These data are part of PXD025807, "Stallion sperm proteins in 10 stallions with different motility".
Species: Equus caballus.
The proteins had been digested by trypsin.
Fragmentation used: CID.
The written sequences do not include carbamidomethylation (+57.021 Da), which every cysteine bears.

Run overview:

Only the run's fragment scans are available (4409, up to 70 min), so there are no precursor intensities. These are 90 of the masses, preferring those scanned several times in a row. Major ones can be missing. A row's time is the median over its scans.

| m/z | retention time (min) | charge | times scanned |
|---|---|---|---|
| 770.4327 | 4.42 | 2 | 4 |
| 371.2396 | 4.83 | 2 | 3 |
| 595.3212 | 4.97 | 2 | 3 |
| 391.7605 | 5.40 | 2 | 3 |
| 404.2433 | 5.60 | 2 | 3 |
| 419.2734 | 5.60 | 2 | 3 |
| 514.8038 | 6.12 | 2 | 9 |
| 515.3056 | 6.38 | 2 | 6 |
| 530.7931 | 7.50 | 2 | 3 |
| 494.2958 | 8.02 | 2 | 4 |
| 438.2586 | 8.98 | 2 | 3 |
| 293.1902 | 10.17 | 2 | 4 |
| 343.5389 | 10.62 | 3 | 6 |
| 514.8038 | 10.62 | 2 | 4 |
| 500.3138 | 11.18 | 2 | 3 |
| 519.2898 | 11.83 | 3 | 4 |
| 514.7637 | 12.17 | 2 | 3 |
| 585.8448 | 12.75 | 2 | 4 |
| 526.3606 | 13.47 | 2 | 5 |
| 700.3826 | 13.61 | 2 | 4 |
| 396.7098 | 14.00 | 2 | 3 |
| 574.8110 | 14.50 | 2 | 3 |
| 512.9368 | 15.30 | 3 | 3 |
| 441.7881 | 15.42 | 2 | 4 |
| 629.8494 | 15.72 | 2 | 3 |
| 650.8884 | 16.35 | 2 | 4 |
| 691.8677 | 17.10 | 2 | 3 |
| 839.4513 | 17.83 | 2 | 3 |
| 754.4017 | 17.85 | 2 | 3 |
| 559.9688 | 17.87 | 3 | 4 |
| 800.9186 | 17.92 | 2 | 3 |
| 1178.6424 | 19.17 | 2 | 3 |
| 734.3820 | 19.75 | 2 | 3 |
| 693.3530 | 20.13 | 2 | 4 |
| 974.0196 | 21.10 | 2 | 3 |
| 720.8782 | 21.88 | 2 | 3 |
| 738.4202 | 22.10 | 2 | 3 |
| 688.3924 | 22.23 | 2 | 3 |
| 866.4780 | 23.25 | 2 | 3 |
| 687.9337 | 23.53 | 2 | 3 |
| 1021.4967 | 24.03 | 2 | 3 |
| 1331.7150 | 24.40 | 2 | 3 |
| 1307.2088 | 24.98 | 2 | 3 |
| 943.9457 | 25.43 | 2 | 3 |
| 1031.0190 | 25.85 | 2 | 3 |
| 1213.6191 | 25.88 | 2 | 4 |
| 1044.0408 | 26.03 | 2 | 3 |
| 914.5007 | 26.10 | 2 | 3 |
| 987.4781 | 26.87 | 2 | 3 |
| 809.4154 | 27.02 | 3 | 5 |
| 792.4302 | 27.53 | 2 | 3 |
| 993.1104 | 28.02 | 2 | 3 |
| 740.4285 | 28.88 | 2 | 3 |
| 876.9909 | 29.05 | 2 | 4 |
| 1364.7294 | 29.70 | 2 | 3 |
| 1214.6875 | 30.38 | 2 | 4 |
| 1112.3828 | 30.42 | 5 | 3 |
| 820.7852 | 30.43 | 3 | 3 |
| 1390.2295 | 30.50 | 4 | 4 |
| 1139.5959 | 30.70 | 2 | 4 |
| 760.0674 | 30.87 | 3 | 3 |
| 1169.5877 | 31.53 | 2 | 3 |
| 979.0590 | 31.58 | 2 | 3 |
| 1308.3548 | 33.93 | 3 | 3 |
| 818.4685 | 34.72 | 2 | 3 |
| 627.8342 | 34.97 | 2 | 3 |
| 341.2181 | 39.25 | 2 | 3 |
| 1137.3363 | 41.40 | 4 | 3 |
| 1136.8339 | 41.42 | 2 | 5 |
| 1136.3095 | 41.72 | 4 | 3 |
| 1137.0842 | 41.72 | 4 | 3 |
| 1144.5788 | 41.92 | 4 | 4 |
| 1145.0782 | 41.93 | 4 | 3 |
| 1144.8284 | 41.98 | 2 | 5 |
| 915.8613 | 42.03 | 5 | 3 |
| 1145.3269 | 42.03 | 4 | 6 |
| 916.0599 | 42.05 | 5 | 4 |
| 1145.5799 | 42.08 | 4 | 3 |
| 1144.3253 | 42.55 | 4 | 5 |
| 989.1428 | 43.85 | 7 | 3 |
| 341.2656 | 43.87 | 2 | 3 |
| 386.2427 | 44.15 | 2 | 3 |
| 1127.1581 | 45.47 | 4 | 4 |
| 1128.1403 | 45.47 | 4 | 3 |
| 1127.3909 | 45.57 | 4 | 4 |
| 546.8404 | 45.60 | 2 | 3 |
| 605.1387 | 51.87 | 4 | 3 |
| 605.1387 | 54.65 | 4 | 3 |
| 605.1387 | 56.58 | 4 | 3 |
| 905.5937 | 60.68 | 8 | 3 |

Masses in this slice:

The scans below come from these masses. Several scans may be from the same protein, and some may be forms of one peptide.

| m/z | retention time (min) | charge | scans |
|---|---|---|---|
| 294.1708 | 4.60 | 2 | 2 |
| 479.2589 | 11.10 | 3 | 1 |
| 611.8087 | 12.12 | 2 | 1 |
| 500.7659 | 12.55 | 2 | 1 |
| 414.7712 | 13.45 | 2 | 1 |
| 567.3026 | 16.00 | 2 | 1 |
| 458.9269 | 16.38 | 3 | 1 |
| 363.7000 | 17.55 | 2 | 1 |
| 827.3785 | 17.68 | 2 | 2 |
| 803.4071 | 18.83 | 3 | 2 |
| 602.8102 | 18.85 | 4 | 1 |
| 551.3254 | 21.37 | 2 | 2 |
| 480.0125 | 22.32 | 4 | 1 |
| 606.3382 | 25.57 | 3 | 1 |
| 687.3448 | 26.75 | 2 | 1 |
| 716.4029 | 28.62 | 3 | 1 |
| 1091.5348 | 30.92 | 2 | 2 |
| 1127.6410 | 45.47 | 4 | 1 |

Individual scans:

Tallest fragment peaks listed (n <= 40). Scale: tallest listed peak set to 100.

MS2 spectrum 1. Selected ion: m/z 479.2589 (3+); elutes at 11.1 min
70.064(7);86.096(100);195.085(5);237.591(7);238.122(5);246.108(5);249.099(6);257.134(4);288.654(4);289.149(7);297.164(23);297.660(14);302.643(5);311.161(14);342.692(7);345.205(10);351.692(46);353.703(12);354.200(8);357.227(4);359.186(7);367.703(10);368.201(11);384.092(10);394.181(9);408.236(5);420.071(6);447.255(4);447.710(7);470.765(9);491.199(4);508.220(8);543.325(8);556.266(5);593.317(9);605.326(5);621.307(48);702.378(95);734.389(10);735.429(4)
Interpretation: GAHQNIIPASTGAAK, strong, 90%
Assigned peaks:
70.064(7) imm(P);86.096(100) imm(L/I);195.085(5) ?;237.591(7) ?;238.122(5) ?;246.108(5) b5-NH3++;249.099(6) ?;257.134(4) ?;288.654(4) ?;289.149(7) ?;297.164(23) ?;297.660(14) ?;302.643(5) b6-NH3++;311.161(14) b6++;342.692(7) y8-H2O++;345.205(10) ?;351.692(46) y8++;353.703(12) ?;354.200(8) ?;357.227(4) ?;359.186(7) b7-NH3++;367.703(10) b7++;368.201(11) ?;384.092(10) ?;394.181(9) b4;408.236(5) y9++;420.071(6) ?;447.255(4) y5;447.710(7) ?;470.765(9) ?;491.199(4) b5-NH3;508.220(8) b5;543.325(8) ?;556.266(5) ?;593.317(9) a6;605.326(5) y7;621.307(48) b6;702.378(95) y8;734.389(10) b7;735.429(4) ?

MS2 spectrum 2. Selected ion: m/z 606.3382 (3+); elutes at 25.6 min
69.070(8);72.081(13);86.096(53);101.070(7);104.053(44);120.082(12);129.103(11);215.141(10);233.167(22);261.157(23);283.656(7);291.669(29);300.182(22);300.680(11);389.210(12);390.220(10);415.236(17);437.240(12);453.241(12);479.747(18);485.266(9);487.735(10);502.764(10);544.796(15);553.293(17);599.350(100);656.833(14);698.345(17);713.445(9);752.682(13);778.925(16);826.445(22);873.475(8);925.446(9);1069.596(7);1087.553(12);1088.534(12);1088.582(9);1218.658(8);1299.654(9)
Interpretation: LFLDRDLMTLPIQNK, very strong, 99%
Assigned peaks:
69.070(8) ?;72.081(13) ?;86.096(53) imm(L/I);101.070(7) imm(Q);104.053(44) imm(M);120.082(12) imm(F);129.103(11) y1-H2O;215.141(10) ?;233.167(22) a2;261.157(23) b2;283.656(7) ?;291.669(29) y5-NH3++;300.182(22) y5++;300.680(11) ?;389.210(12) y3;390.220(10) ?;415.236(17) ?;437.240(12) b7++;453.241(12) internal PIQN;479.747(18) ?;485.266(9) y4-NH3;487.735(10) ?;502.764(10) b8++;544.796(15) ?;553.293(17) b9++;599.350(100) y5;656.833(14) ?;698.345(17) ?;713.445(9) ?;752.682(13) ?;778.925(16) b13++;826.445(22) ?;873.475(8) b7;925.446(9) ?;1069.596(7) ?;1087.553(12) b9-H2O;1088.534(12) b9-NH3;1088.582(9) ?;1218.658(8) b10;1299.654(9) ?

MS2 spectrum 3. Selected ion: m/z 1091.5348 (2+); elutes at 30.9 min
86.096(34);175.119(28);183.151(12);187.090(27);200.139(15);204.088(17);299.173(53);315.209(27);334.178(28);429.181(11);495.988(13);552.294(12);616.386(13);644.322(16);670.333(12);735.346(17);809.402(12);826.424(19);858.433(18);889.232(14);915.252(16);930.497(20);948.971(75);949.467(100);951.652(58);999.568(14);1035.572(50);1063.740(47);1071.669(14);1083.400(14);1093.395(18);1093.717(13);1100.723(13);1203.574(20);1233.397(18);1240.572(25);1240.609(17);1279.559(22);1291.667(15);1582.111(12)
Interpretation: none found

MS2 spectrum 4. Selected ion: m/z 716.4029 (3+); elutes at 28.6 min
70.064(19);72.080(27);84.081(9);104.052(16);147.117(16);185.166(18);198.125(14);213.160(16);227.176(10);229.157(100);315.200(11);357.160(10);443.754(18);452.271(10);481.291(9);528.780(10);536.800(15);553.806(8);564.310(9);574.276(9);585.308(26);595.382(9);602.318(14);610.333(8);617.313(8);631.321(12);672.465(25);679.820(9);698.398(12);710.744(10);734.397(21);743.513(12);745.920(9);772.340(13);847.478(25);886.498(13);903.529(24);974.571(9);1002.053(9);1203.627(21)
Interpretation: SKVSVVGTGAVGMACAVSILLK, strong, 90%
Assigned peaks:
70.064(19) ?;72.080(27) imm(V);84.081(9) imm(K-NH3);104.052(16) imm(M);147.117(16) ?;185.166(18) ?;198.125(14) b2-H2O;213.160(16) ?;227.176(10) ?;229.157(100) ?;315.200(11) b3;357.160(10) ?;443.754(18) b10++;452.271(10) y8++;481.291(9) ?;528.780(10) ?;536.800(15) ?;553.806(8) ?;564.310(9) ?;574.276(9) ?;585.308(26) ?;595.382(9) ?;602.318(14) ?;610.333(8) ?;617.313(8) ?;631.321(12) ?;672.465(25) y6;679.820(9) ?;698.398(12) ?;710.744(10) ?;734.397(21) ?;743.513(12) y7;745.920(9) ?;772.340(13) ?;847.478(25) ?;886.498(13) b10;903.529(24) y8;974.571(9) y9;1002.053(9) ?;1203.627(21) ?

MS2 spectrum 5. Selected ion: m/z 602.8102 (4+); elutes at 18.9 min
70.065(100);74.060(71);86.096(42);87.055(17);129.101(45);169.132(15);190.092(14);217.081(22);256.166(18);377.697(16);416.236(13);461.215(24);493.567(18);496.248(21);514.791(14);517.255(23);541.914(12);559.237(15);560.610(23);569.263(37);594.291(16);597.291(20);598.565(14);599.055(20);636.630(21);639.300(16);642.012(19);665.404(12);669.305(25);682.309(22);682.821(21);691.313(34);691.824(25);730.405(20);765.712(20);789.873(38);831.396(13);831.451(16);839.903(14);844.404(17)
Interpretation: LCQHFEALHSGTPVTNNLLEK, strong, 90%
Assigned peaks:
70.065(100) imm(P);74.060(71) y1++;86.096(42) imm(L/I);87.055(17) imm(N);129.101(45) y1-H2O;169.132(15) ?;190.092(14) ?;217.081(22) ?;256.166(18) ?;377.697(16) ?;416.236(13) y7++;461.215(24) b12+++;493.567(18) b13+++;496.248(21) ?;514.791(14) ?;517.255(23) ?;541.914(12) ?;559.237(15) ?;560.610(23) ?;569.263(37) ?;594.291(16) ?;597.291(20) ?;598.565(14) ?;599.055(20) ?;636.630(21) ?;639.300(16) ?;642.012(19) ?;665.404(12) ?;669.305(25) ?;682.309(22) b12-H2O++;682.821(21) ?;691.313(34) b12++;691.824(25) ?;730.405(20) y6;765.712(20) y20+++;789.873(38) ?;831.396(13) b15-NH3++;831.451(16) y7;839.903(14) b15++;844.404(17) ?

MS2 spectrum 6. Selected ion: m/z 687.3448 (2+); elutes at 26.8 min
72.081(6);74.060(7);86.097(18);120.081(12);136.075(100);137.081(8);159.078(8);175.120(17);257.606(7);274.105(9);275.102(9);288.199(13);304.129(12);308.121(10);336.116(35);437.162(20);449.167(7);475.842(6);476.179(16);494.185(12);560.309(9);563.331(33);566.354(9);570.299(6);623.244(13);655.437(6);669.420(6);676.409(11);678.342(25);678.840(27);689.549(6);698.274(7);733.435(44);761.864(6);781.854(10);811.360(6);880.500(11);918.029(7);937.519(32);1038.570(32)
Interpretation: DGYTGFGLFQIR, very strong, 99%
Assigned peaks:
72.081(6) ?;74.060(7) imm(T);86.097(18) imm(L/I);120.081(12) imm(F);136.075(100) imm(Y);137.081(8) imm(Y) iso1;159.078(8) internal TG;175.120(17) y1;257.606(7) ?;274.105(9) ?;275.102(9) ?;288.199(13) y2;304.129(12) ?;308.121(10) a3;336.116(35) b3;437.162(20) b4;449.167(7) ?;475.842(6) ?;476.179(16) b5-H2O;494.185(12) b5;560.309(9) ?;563.331(33) y4;566.354(9) ?;570.299(6) ?;623.244(13) b6-H2O;655.437(6) ?;669.420(6) ?;676.409(11) y5;678.342(25) prec-H2O++;678.840(27) prec-NH3++;689.549(6) ?;698.274(7) b7;733.435(44) y6;761.864(6) ?;781.854(10) ?;811.360(6) b8;880.500(11) y7;918.029(7) ?;937.519(32) y8;1038.570(32) y9

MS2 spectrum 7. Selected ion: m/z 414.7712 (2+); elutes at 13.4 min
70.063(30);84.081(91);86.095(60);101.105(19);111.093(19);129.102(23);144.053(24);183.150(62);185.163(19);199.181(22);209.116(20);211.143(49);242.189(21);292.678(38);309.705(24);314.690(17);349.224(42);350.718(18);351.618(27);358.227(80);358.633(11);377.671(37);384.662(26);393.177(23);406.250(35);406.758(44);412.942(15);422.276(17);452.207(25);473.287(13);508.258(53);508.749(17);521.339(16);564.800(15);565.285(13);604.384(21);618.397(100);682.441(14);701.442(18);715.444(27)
Interpretation: LPPVFKK, strong, 95%
Assigned peaks:
70.063(30) imm(P);84.081(91) imm(K-NH3);86.095(60) imm(L/I);101.105(19) ?;111.093(19) ?;129.102(23) y1-H2O;144.053(24) ?;183.150(62) a2;185.163(19) ?;199.181(22) ?;209.116(20) ?;211.143(49) b2;242.189(21) ?;292.678(38) ?;309.705(24) y5++;314.690(17) ?;349.224(42) ?;350.718(18) ?;351.618(27) ?;358.227(80) y6++;358.633(11) ?;377.671(37) ?;384.662(26) ?;393.177(23) ?;406.250(35) prec-NH3++;406.758(44) ?;412.942(15) ?;422.276(17) y3;452.207(25) ?;473.287(13) ?;508.258(53) ?;508.749(17) ?;521.339(16) y4;564.800(15) ?;565.285(13) ?;604.384(21) ?;618.397(100) y5;682.441(14) b6;701.442(18) ?;715.444(27) y6

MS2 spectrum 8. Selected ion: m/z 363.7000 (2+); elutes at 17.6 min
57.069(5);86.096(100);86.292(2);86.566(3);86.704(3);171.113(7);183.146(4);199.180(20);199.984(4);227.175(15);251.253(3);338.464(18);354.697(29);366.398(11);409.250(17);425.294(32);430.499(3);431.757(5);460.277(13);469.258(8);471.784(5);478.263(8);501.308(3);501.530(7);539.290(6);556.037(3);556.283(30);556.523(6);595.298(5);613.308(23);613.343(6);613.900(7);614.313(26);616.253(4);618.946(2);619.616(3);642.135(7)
Interpretation: not identified

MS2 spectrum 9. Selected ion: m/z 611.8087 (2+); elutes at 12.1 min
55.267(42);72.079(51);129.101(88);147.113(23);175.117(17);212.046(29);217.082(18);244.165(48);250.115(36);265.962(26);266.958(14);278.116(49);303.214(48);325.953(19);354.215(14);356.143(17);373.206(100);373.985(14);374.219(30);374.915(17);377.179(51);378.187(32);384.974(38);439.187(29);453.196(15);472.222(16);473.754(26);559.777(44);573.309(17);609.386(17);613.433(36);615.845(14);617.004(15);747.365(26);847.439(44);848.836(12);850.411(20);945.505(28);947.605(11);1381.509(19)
Interpretation: NYVVDKMPEK, very strong, 98%
Assigned peaks:
55.267(42) ?;72.079(51) imm(V);129.101(88) y1-H2O;147.113(23) y1;175.117(17) ?;212.046(29) ?;217.082(18) ?;244.165(48) ?;250.115(36) a2;265.962(26) ?;266.958(14) ?;278.116(49) b2;303.214(48) ?;325.953(19) ?;354.215(14) ?;356.143(17) ?;373.206(100) y3;373.985(14) ?;374.219(30) ?;374.915(17) ?;377.179(51) b3;378.187(32) ?;384.974(38) ?;439.187(29) ?;453.196(15) ?;472.222(16) internal DKMP;473.754(26) ?;559.777(44) ?;573.309(17) ?;609.386(17) ?;613.433(36) ?;615.845(14) ?;617.004(15) ?;747.365(26) y6;847.439(44) ?;848.836(12) ?;850.411(20) b7;945.505(28) y8;947.605(11) ?;1381.509(19) ?

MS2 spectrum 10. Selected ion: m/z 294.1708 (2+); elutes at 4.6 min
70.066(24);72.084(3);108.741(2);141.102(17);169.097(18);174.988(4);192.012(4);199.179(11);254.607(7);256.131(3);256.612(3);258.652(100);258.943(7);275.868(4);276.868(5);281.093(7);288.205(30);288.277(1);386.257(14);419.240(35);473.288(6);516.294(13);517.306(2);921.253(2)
Interpretation: no confident match

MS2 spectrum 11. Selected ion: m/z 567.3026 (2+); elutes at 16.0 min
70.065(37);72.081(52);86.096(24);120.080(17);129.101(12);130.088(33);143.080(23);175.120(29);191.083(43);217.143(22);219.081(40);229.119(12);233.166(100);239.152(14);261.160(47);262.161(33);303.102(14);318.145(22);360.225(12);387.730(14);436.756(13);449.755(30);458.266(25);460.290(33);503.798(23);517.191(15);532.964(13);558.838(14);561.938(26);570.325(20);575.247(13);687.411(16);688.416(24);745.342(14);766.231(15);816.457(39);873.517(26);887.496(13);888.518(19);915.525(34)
Interpretation: SMVEQVAITR, very strong, 99%
Assigned peaks:
70.065(37) ?;72.081(52) imm(V);86.096(24) imm(L/I);120.080(17) ?;129.101(12) ?;130.088(33) ?;143.080(23) ?;175.120(29) y1;191.083(43) a2;217.143(22) ?;219.081(40) b2;229.119(12) internal VE;233.166(100) ?;239.152(14) ?;261.160(47) ?;262.161(33) ?;303.102(14) ?;318.145(22) b3;360.225(12) ?;387.730(14) ?;436.756(13) ?;449.755(30) y8-NH3++;458.266(25) y8++;460.290(33) y4;503.798(23) ?;517.191(15) ?;532.964(13) ?;558.838(14) ?;561.938(26) ?;570.325(20) ?;575.247(13) b5;687.411(16) y6;688.416(24) ?;745.342(14) b7;766.231(15) ?;816.457(39) y7;873.517(26) ?;887.496(13) ?;888.518(19) ?;915.525(34) y8

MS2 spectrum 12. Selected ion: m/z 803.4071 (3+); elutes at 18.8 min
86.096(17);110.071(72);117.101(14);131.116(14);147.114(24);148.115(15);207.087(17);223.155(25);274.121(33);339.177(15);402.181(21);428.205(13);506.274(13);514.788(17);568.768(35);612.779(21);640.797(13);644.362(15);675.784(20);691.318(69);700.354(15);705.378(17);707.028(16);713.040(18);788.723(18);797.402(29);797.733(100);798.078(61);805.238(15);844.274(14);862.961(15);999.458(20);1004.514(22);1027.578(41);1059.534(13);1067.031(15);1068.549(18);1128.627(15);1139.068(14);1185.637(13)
Interpretation: LCQHFEALHSGTPVTNNLLEK, strong, 90%
Assigned peaks:
86.096(17) imm(L/I);110.071(72) imm(H);117.101(14) ?;131.116(14) ?;147.114(24) y1;148.115(15) ?;207.087(17) ?;223.155(25) ?;274.121(33) b2;339.177(15) ?;402.181(21) b3;428.205(13) ?;506.274(13) ?;514.788(17) ?;568.768(35) b9++;612.779(21) ?;640.797(13) b11++;644.362(15) ?;675.784(20) ?;691.318(69) b12++;700.354(15) ?;705.378(17) y13++;707.028(16) ?;713.040(18) ?;788.723(18) ?;797.402(29) prec-H2O+++;797.733(100) prec-NH3+++;798.078(61) ?;805.238(15) ?;844.274(14) ?;862.961(15) ?;999.458(20) b8;1004.514(22) ?;1027.578(41) y9;1059.534(13) y19-NH3++;1067.031(15) b19++;1068.549(18) ?;1128.627(15) y10;1139.068(14) y20-H2O++;1185.637(13) y11

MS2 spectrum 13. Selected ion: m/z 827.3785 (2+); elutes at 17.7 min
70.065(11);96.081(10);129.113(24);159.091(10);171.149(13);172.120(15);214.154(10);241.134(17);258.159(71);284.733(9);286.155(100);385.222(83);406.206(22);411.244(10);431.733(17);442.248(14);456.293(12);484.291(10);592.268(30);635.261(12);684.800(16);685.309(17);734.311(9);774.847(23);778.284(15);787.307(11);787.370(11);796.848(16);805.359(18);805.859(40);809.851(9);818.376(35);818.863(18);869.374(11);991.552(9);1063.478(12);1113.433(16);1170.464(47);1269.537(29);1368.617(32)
Interpretation: WVVVGDENYGEGSSR, very strong, 99%
Assigned peaks:
70.065(11) ?;96.081(10) ?;129.113(24) imm(R);159.091(10) imm(W);171.149(13) ?;172.120(15) ?;214.154(10) ?;241.134(17) ?;258.159(71) a2;284.733(9) ?;286.155(100) b2;385.222(83) b3;406.206(22) y4;411.244(10) ?;431.733(17) ?;442.248(14) ?;456.293(12) a4;484.291(10) b4;592.268(30) y6;635.261(12) y12++;684.800(16) y13++;685.309(17) ?;734.311(9) ?;774.847(23) ?;778.284(15) ?;787.307(11) ?;787.370(11) ?;796.848(16) ?;805.359(18) ?;805.859(40) ?;809.851(9) ?;818.376(35) prec-H2O++;818.863(18) prec-NH3++;869.374(11) y8;991.552(9) ?;1063.478(12) ?;1113.433(16) y10;1170.464(47) y11;1269.537(29) y12;1368.617(32) y13

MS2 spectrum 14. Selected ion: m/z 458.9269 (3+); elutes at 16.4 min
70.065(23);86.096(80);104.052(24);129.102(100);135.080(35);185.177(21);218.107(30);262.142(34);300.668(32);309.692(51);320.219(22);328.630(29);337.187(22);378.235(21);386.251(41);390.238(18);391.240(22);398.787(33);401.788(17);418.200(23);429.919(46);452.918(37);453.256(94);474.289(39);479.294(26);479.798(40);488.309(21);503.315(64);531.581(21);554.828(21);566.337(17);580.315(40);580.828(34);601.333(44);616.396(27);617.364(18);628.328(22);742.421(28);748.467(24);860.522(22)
Interpretation: SKSDPIMLLKDK, very strong, 99%
Assigned peaks:
70.065(23) imm(P);86.096(80) imm(L/I);104.052(24) imm(M);129.102(100) y1-H2O;135.080(35) ?;185.177(21) ?;218.107(30) ?;262.142(34) y2;300.668(32) ?;309.692(51) ?;320.219(22) ?;328.630(29) ?;337.187(22) ?;378.235(21) ?;386.251(41) ?;390.238(18) y3;391.240(22) ?;398.787(33) ?;401.788(17) ?;418.200(23) b4;429.919(46) ?;452.918(37) prec-H2O+++;453.256(94) prec-NH3+++;474.289(39) ?;479.294(26) y8++;479.798(40) ?;488.309(21) ?;503.315(64) y4;531.581(21) ?;554.828(21) ?;566.337(17) ?;580.315(40) y10++;580.828(34) ?;601.333(44) ?;616.396(27) y5;617.364(18) ?;628.328(22) b6;742.421(28) ?;748.467(24) ?;860.522(22) y7

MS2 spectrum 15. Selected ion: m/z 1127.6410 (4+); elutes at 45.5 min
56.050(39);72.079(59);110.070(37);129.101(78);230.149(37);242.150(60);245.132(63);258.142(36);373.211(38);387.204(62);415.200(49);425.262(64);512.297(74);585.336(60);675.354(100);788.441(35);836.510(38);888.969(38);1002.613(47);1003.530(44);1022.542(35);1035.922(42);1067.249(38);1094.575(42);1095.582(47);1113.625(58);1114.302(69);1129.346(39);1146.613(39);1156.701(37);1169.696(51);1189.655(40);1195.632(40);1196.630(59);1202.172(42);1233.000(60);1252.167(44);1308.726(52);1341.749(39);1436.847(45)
Interpretation: no peptide assigned

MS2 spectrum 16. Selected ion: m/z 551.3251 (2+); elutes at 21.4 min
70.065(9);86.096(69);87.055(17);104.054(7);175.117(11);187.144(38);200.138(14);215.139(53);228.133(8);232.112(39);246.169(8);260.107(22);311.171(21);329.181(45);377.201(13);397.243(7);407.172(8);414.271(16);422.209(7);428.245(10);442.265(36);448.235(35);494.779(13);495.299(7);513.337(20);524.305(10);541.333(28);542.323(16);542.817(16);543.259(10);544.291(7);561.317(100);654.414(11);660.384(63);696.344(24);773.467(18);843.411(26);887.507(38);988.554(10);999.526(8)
Interpretation: LTNLVIAMAR, very strong, 99%
Assigned peaks:
70.065(9) ?;86.096(69) imm(L/I);87.055(17) imm(N);104.054(7) imm(M);175.117(11) y1;187.144(38) a2;200.138(14) internal NL-CO;215.139(53) b2;228.133(8) internal NL;232.112(39) ?;246.169(8) ?;260.107(22) ?;311.171(21) b3-H2O;329.181(45) b3;377.201(13) y3;397.243(7) ?;407.172(8) ?;414.271(16) a4;422.209(7) ?;428.245(10) ?;442.265(36) b4;448.235(35) y4;494.779(13) y9++;495.299(7) ?;513.337(20) a5;524.305(10) b5-NH3;541.333(28) b5;542.323(16) prec-H2O++;542.817(16) prec-NH3++;543.259(10) ?;544.291(7) y5-NH3;561.317(100) y5;654.414(11) b6;660.384(63) y6;696.344(24) ?;773.467(18) y7;843.411(26) ?;887.507(38) y8;988.554(10) y9;999.526(8) ?

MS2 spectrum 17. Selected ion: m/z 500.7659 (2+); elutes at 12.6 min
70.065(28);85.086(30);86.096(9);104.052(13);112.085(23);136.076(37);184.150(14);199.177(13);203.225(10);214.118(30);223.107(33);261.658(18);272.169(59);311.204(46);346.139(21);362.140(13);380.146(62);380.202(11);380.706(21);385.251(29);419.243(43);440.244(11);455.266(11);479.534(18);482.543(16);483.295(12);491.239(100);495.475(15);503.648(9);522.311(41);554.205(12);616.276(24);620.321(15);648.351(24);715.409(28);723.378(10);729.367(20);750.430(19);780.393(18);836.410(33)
Interpretation: YSEVHLPR, strong, 95%
Assigned peaks:
70.065(28) imm(P);85.086(30) ?;86.096(9) imm(L/I);104.052(13) ?;112.085(23) imm(R-NH3);136.076(37) imm(Y);184.150(14) ?;199.177(13) ?;203.225(10) ?;214.118(30) ?;223.107(33) a2;261.658(18) y4++;272.169(59) y2;311.204(46) ?;346.139(21) ?;362.140(13) b3-H2O;380.146(62) b3;380.202(11) ?;380.706(21) ?;385.251(29) y3;419.243(43) ?;440.244(11) ?;455.266(11) ?;479.534(18) ?;482.543(16) ?;483.295(12) ?;491.239(100) ?;495.475(15) ?;503.648(9) ?;522.311(41) y4;554.205(12) ?;616.276(24) b5;620.321(15) ?;648.351(24) ?;715.409(28) ?;723.378(10) ?;729.367(20) b6;750.430(19) y6;780.393(18) ?;836.410(33) ?

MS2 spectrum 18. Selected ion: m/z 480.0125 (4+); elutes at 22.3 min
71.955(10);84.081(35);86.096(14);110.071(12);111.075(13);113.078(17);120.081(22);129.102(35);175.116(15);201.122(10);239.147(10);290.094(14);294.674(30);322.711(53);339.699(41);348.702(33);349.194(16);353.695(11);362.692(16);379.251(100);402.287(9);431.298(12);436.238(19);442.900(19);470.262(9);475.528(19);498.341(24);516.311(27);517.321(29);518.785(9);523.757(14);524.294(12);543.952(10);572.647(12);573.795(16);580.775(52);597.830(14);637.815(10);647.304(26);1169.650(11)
Interpretation: VRFPSHFSSDLKDLLR, strong, 90%
Assigned peaks:
71.955(10) ?;84.081(35) imm(K-NH3);86.096(14) imm(L/I);110.071(12) imm(H);111.075(13) ?;113.078(17) ?;120.081(22) imm(F);129.102(35) ?;175.116(15) y1;201.122(10) ?;239.147(10) b2-NH3;290.094(14) ?;294.674(30) ?;322.711(53) y5++;339.699(41) ?;348.702(33) ?;349.194(16) ?;353.695(11) b6-H2O++;362.692(16) b6++;379.251(100) y6++;402.287(9) ?;431.298(12) ?;436.238(19) b7++;442.900(19) ?;470.262(9) ?;475.528(19) ?;498.341(24) ?;516.311(27) y4;517.321(29) ?;518.785(9) ?;523.757(14) ?;524.294(12) ?;543.952(10) b14+++;572.647(12) ?;573.795(16) ?;580.775(52) b10++;597.830(14) ?;637.815(10) ?;647.304(26) ?;1169.650(11) ?

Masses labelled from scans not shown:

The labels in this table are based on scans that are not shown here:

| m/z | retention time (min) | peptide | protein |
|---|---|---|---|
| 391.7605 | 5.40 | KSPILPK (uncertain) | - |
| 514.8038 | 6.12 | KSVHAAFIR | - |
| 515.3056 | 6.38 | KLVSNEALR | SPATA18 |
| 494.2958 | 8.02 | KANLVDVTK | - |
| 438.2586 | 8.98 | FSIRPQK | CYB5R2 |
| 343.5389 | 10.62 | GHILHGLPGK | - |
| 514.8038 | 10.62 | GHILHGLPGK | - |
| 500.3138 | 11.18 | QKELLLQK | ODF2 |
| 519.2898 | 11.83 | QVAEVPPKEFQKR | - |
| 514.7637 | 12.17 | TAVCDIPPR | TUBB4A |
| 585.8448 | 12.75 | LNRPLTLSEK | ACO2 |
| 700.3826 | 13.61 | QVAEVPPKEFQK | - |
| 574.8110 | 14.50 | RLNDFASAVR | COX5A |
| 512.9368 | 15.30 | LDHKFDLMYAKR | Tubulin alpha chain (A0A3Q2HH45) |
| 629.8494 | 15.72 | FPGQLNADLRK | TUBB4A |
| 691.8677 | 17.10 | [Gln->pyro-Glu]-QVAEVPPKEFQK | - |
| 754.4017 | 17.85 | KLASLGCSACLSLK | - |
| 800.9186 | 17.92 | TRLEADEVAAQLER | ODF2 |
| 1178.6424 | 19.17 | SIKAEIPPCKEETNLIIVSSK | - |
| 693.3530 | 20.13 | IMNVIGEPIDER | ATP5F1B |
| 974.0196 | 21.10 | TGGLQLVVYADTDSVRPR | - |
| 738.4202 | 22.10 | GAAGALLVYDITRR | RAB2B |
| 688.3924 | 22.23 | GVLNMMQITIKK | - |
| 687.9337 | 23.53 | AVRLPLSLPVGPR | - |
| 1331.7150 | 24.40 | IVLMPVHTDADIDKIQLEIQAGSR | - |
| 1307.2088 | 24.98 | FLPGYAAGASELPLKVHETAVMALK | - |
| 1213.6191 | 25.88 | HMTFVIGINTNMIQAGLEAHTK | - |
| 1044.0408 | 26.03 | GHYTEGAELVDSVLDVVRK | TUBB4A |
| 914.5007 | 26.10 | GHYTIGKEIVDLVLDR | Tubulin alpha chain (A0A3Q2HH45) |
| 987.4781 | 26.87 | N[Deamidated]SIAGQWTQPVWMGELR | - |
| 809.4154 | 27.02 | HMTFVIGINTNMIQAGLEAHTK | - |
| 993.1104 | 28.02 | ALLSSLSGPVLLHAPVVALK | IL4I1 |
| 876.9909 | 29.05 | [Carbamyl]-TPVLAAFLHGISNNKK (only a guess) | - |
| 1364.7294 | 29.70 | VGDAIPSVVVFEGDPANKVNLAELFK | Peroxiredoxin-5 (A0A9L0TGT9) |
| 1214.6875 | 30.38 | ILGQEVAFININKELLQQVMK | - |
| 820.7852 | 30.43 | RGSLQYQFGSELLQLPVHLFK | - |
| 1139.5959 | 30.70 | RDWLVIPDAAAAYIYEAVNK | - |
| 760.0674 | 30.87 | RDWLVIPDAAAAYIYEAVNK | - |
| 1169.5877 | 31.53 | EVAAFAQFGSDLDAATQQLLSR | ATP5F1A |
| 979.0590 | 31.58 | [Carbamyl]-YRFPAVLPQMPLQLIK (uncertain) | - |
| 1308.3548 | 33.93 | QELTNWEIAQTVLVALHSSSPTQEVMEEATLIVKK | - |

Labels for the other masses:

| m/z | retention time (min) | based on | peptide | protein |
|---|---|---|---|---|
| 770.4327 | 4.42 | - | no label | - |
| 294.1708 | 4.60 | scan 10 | no label | - |
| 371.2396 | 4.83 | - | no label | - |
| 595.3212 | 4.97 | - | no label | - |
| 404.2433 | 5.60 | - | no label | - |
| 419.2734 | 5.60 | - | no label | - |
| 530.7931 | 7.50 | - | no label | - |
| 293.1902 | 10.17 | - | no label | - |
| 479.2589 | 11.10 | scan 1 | GAHQNIIPASTGAAK | GAPDHS |
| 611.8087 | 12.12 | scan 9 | NYVVDKMPEK | IL4I1 |
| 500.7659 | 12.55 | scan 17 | YSEVHLPR | SPMIP10 |
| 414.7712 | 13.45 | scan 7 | LPPVFKK | ACAA2 |
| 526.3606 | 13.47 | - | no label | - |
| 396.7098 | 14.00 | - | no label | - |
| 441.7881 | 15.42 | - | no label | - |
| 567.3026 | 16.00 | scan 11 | SMVEQVAITR | OGDH |
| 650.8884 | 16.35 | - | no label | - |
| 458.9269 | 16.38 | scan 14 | SKSDPIMLLKDK | PDHA2 |
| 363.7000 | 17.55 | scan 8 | no label | - |
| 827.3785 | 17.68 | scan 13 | WVVVGDENYGEGSSR | ACO2 |
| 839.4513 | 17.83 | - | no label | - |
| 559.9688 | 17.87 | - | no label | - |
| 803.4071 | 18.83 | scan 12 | LCQHFEALHSGTPVTNNLLEK | SPACA9 |
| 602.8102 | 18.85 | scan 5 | LCQHFEALHSGTPVTNNLLEK | SPACA9 |
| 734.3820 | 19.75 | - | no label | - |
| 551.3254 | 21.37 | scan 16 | LTNLVIAMAR | AKAP3 |
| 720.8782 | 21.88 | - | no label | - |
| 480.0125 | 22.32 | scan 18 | VRFPSHFSSDLKDLLR | PRKACA |
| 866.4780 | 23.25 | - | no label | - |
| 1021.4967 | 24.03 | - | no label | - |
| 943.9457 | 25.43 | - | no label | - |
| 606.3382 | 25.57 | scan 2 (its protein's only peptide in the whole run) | LFLDRDLMTLPIQNK | FECH (rests on one peptide) |
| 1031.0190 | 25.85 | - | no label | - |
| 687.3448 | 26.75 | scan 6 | DGYTGFGLFQIR | LYZL4 |
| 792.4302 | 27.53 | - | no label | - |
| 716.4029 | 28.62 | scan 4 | SKVSVVGTGAVGMACAVSILLK | LDHAL6B |
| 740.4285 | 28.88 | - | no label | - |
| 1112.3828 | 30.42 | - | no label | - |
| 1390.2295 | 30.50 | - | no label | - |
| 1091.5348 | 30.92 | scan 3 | no label | - |
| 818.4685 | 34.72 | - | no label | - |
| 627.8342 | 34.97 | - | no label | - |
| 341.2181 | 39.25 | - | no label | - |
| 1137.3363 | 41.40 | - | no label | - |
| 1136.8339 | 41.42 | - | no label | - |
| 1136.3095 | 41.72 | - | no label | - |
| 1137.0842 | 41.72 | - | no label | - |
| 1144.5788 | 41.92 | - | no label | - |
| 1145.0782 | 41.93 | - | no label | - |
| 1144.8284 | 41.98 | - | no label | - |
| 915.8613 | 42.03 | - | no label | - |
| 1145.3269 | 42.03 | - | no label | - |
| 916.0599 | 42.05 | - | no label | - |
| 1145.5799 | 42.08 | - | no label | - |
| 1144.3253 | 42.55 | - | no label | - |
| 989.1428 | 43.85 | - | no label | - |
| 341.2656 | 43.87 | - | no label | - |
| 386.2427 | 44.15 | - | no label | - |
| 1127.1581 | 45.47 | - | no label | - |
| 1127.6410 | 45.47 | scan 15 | no label | - |
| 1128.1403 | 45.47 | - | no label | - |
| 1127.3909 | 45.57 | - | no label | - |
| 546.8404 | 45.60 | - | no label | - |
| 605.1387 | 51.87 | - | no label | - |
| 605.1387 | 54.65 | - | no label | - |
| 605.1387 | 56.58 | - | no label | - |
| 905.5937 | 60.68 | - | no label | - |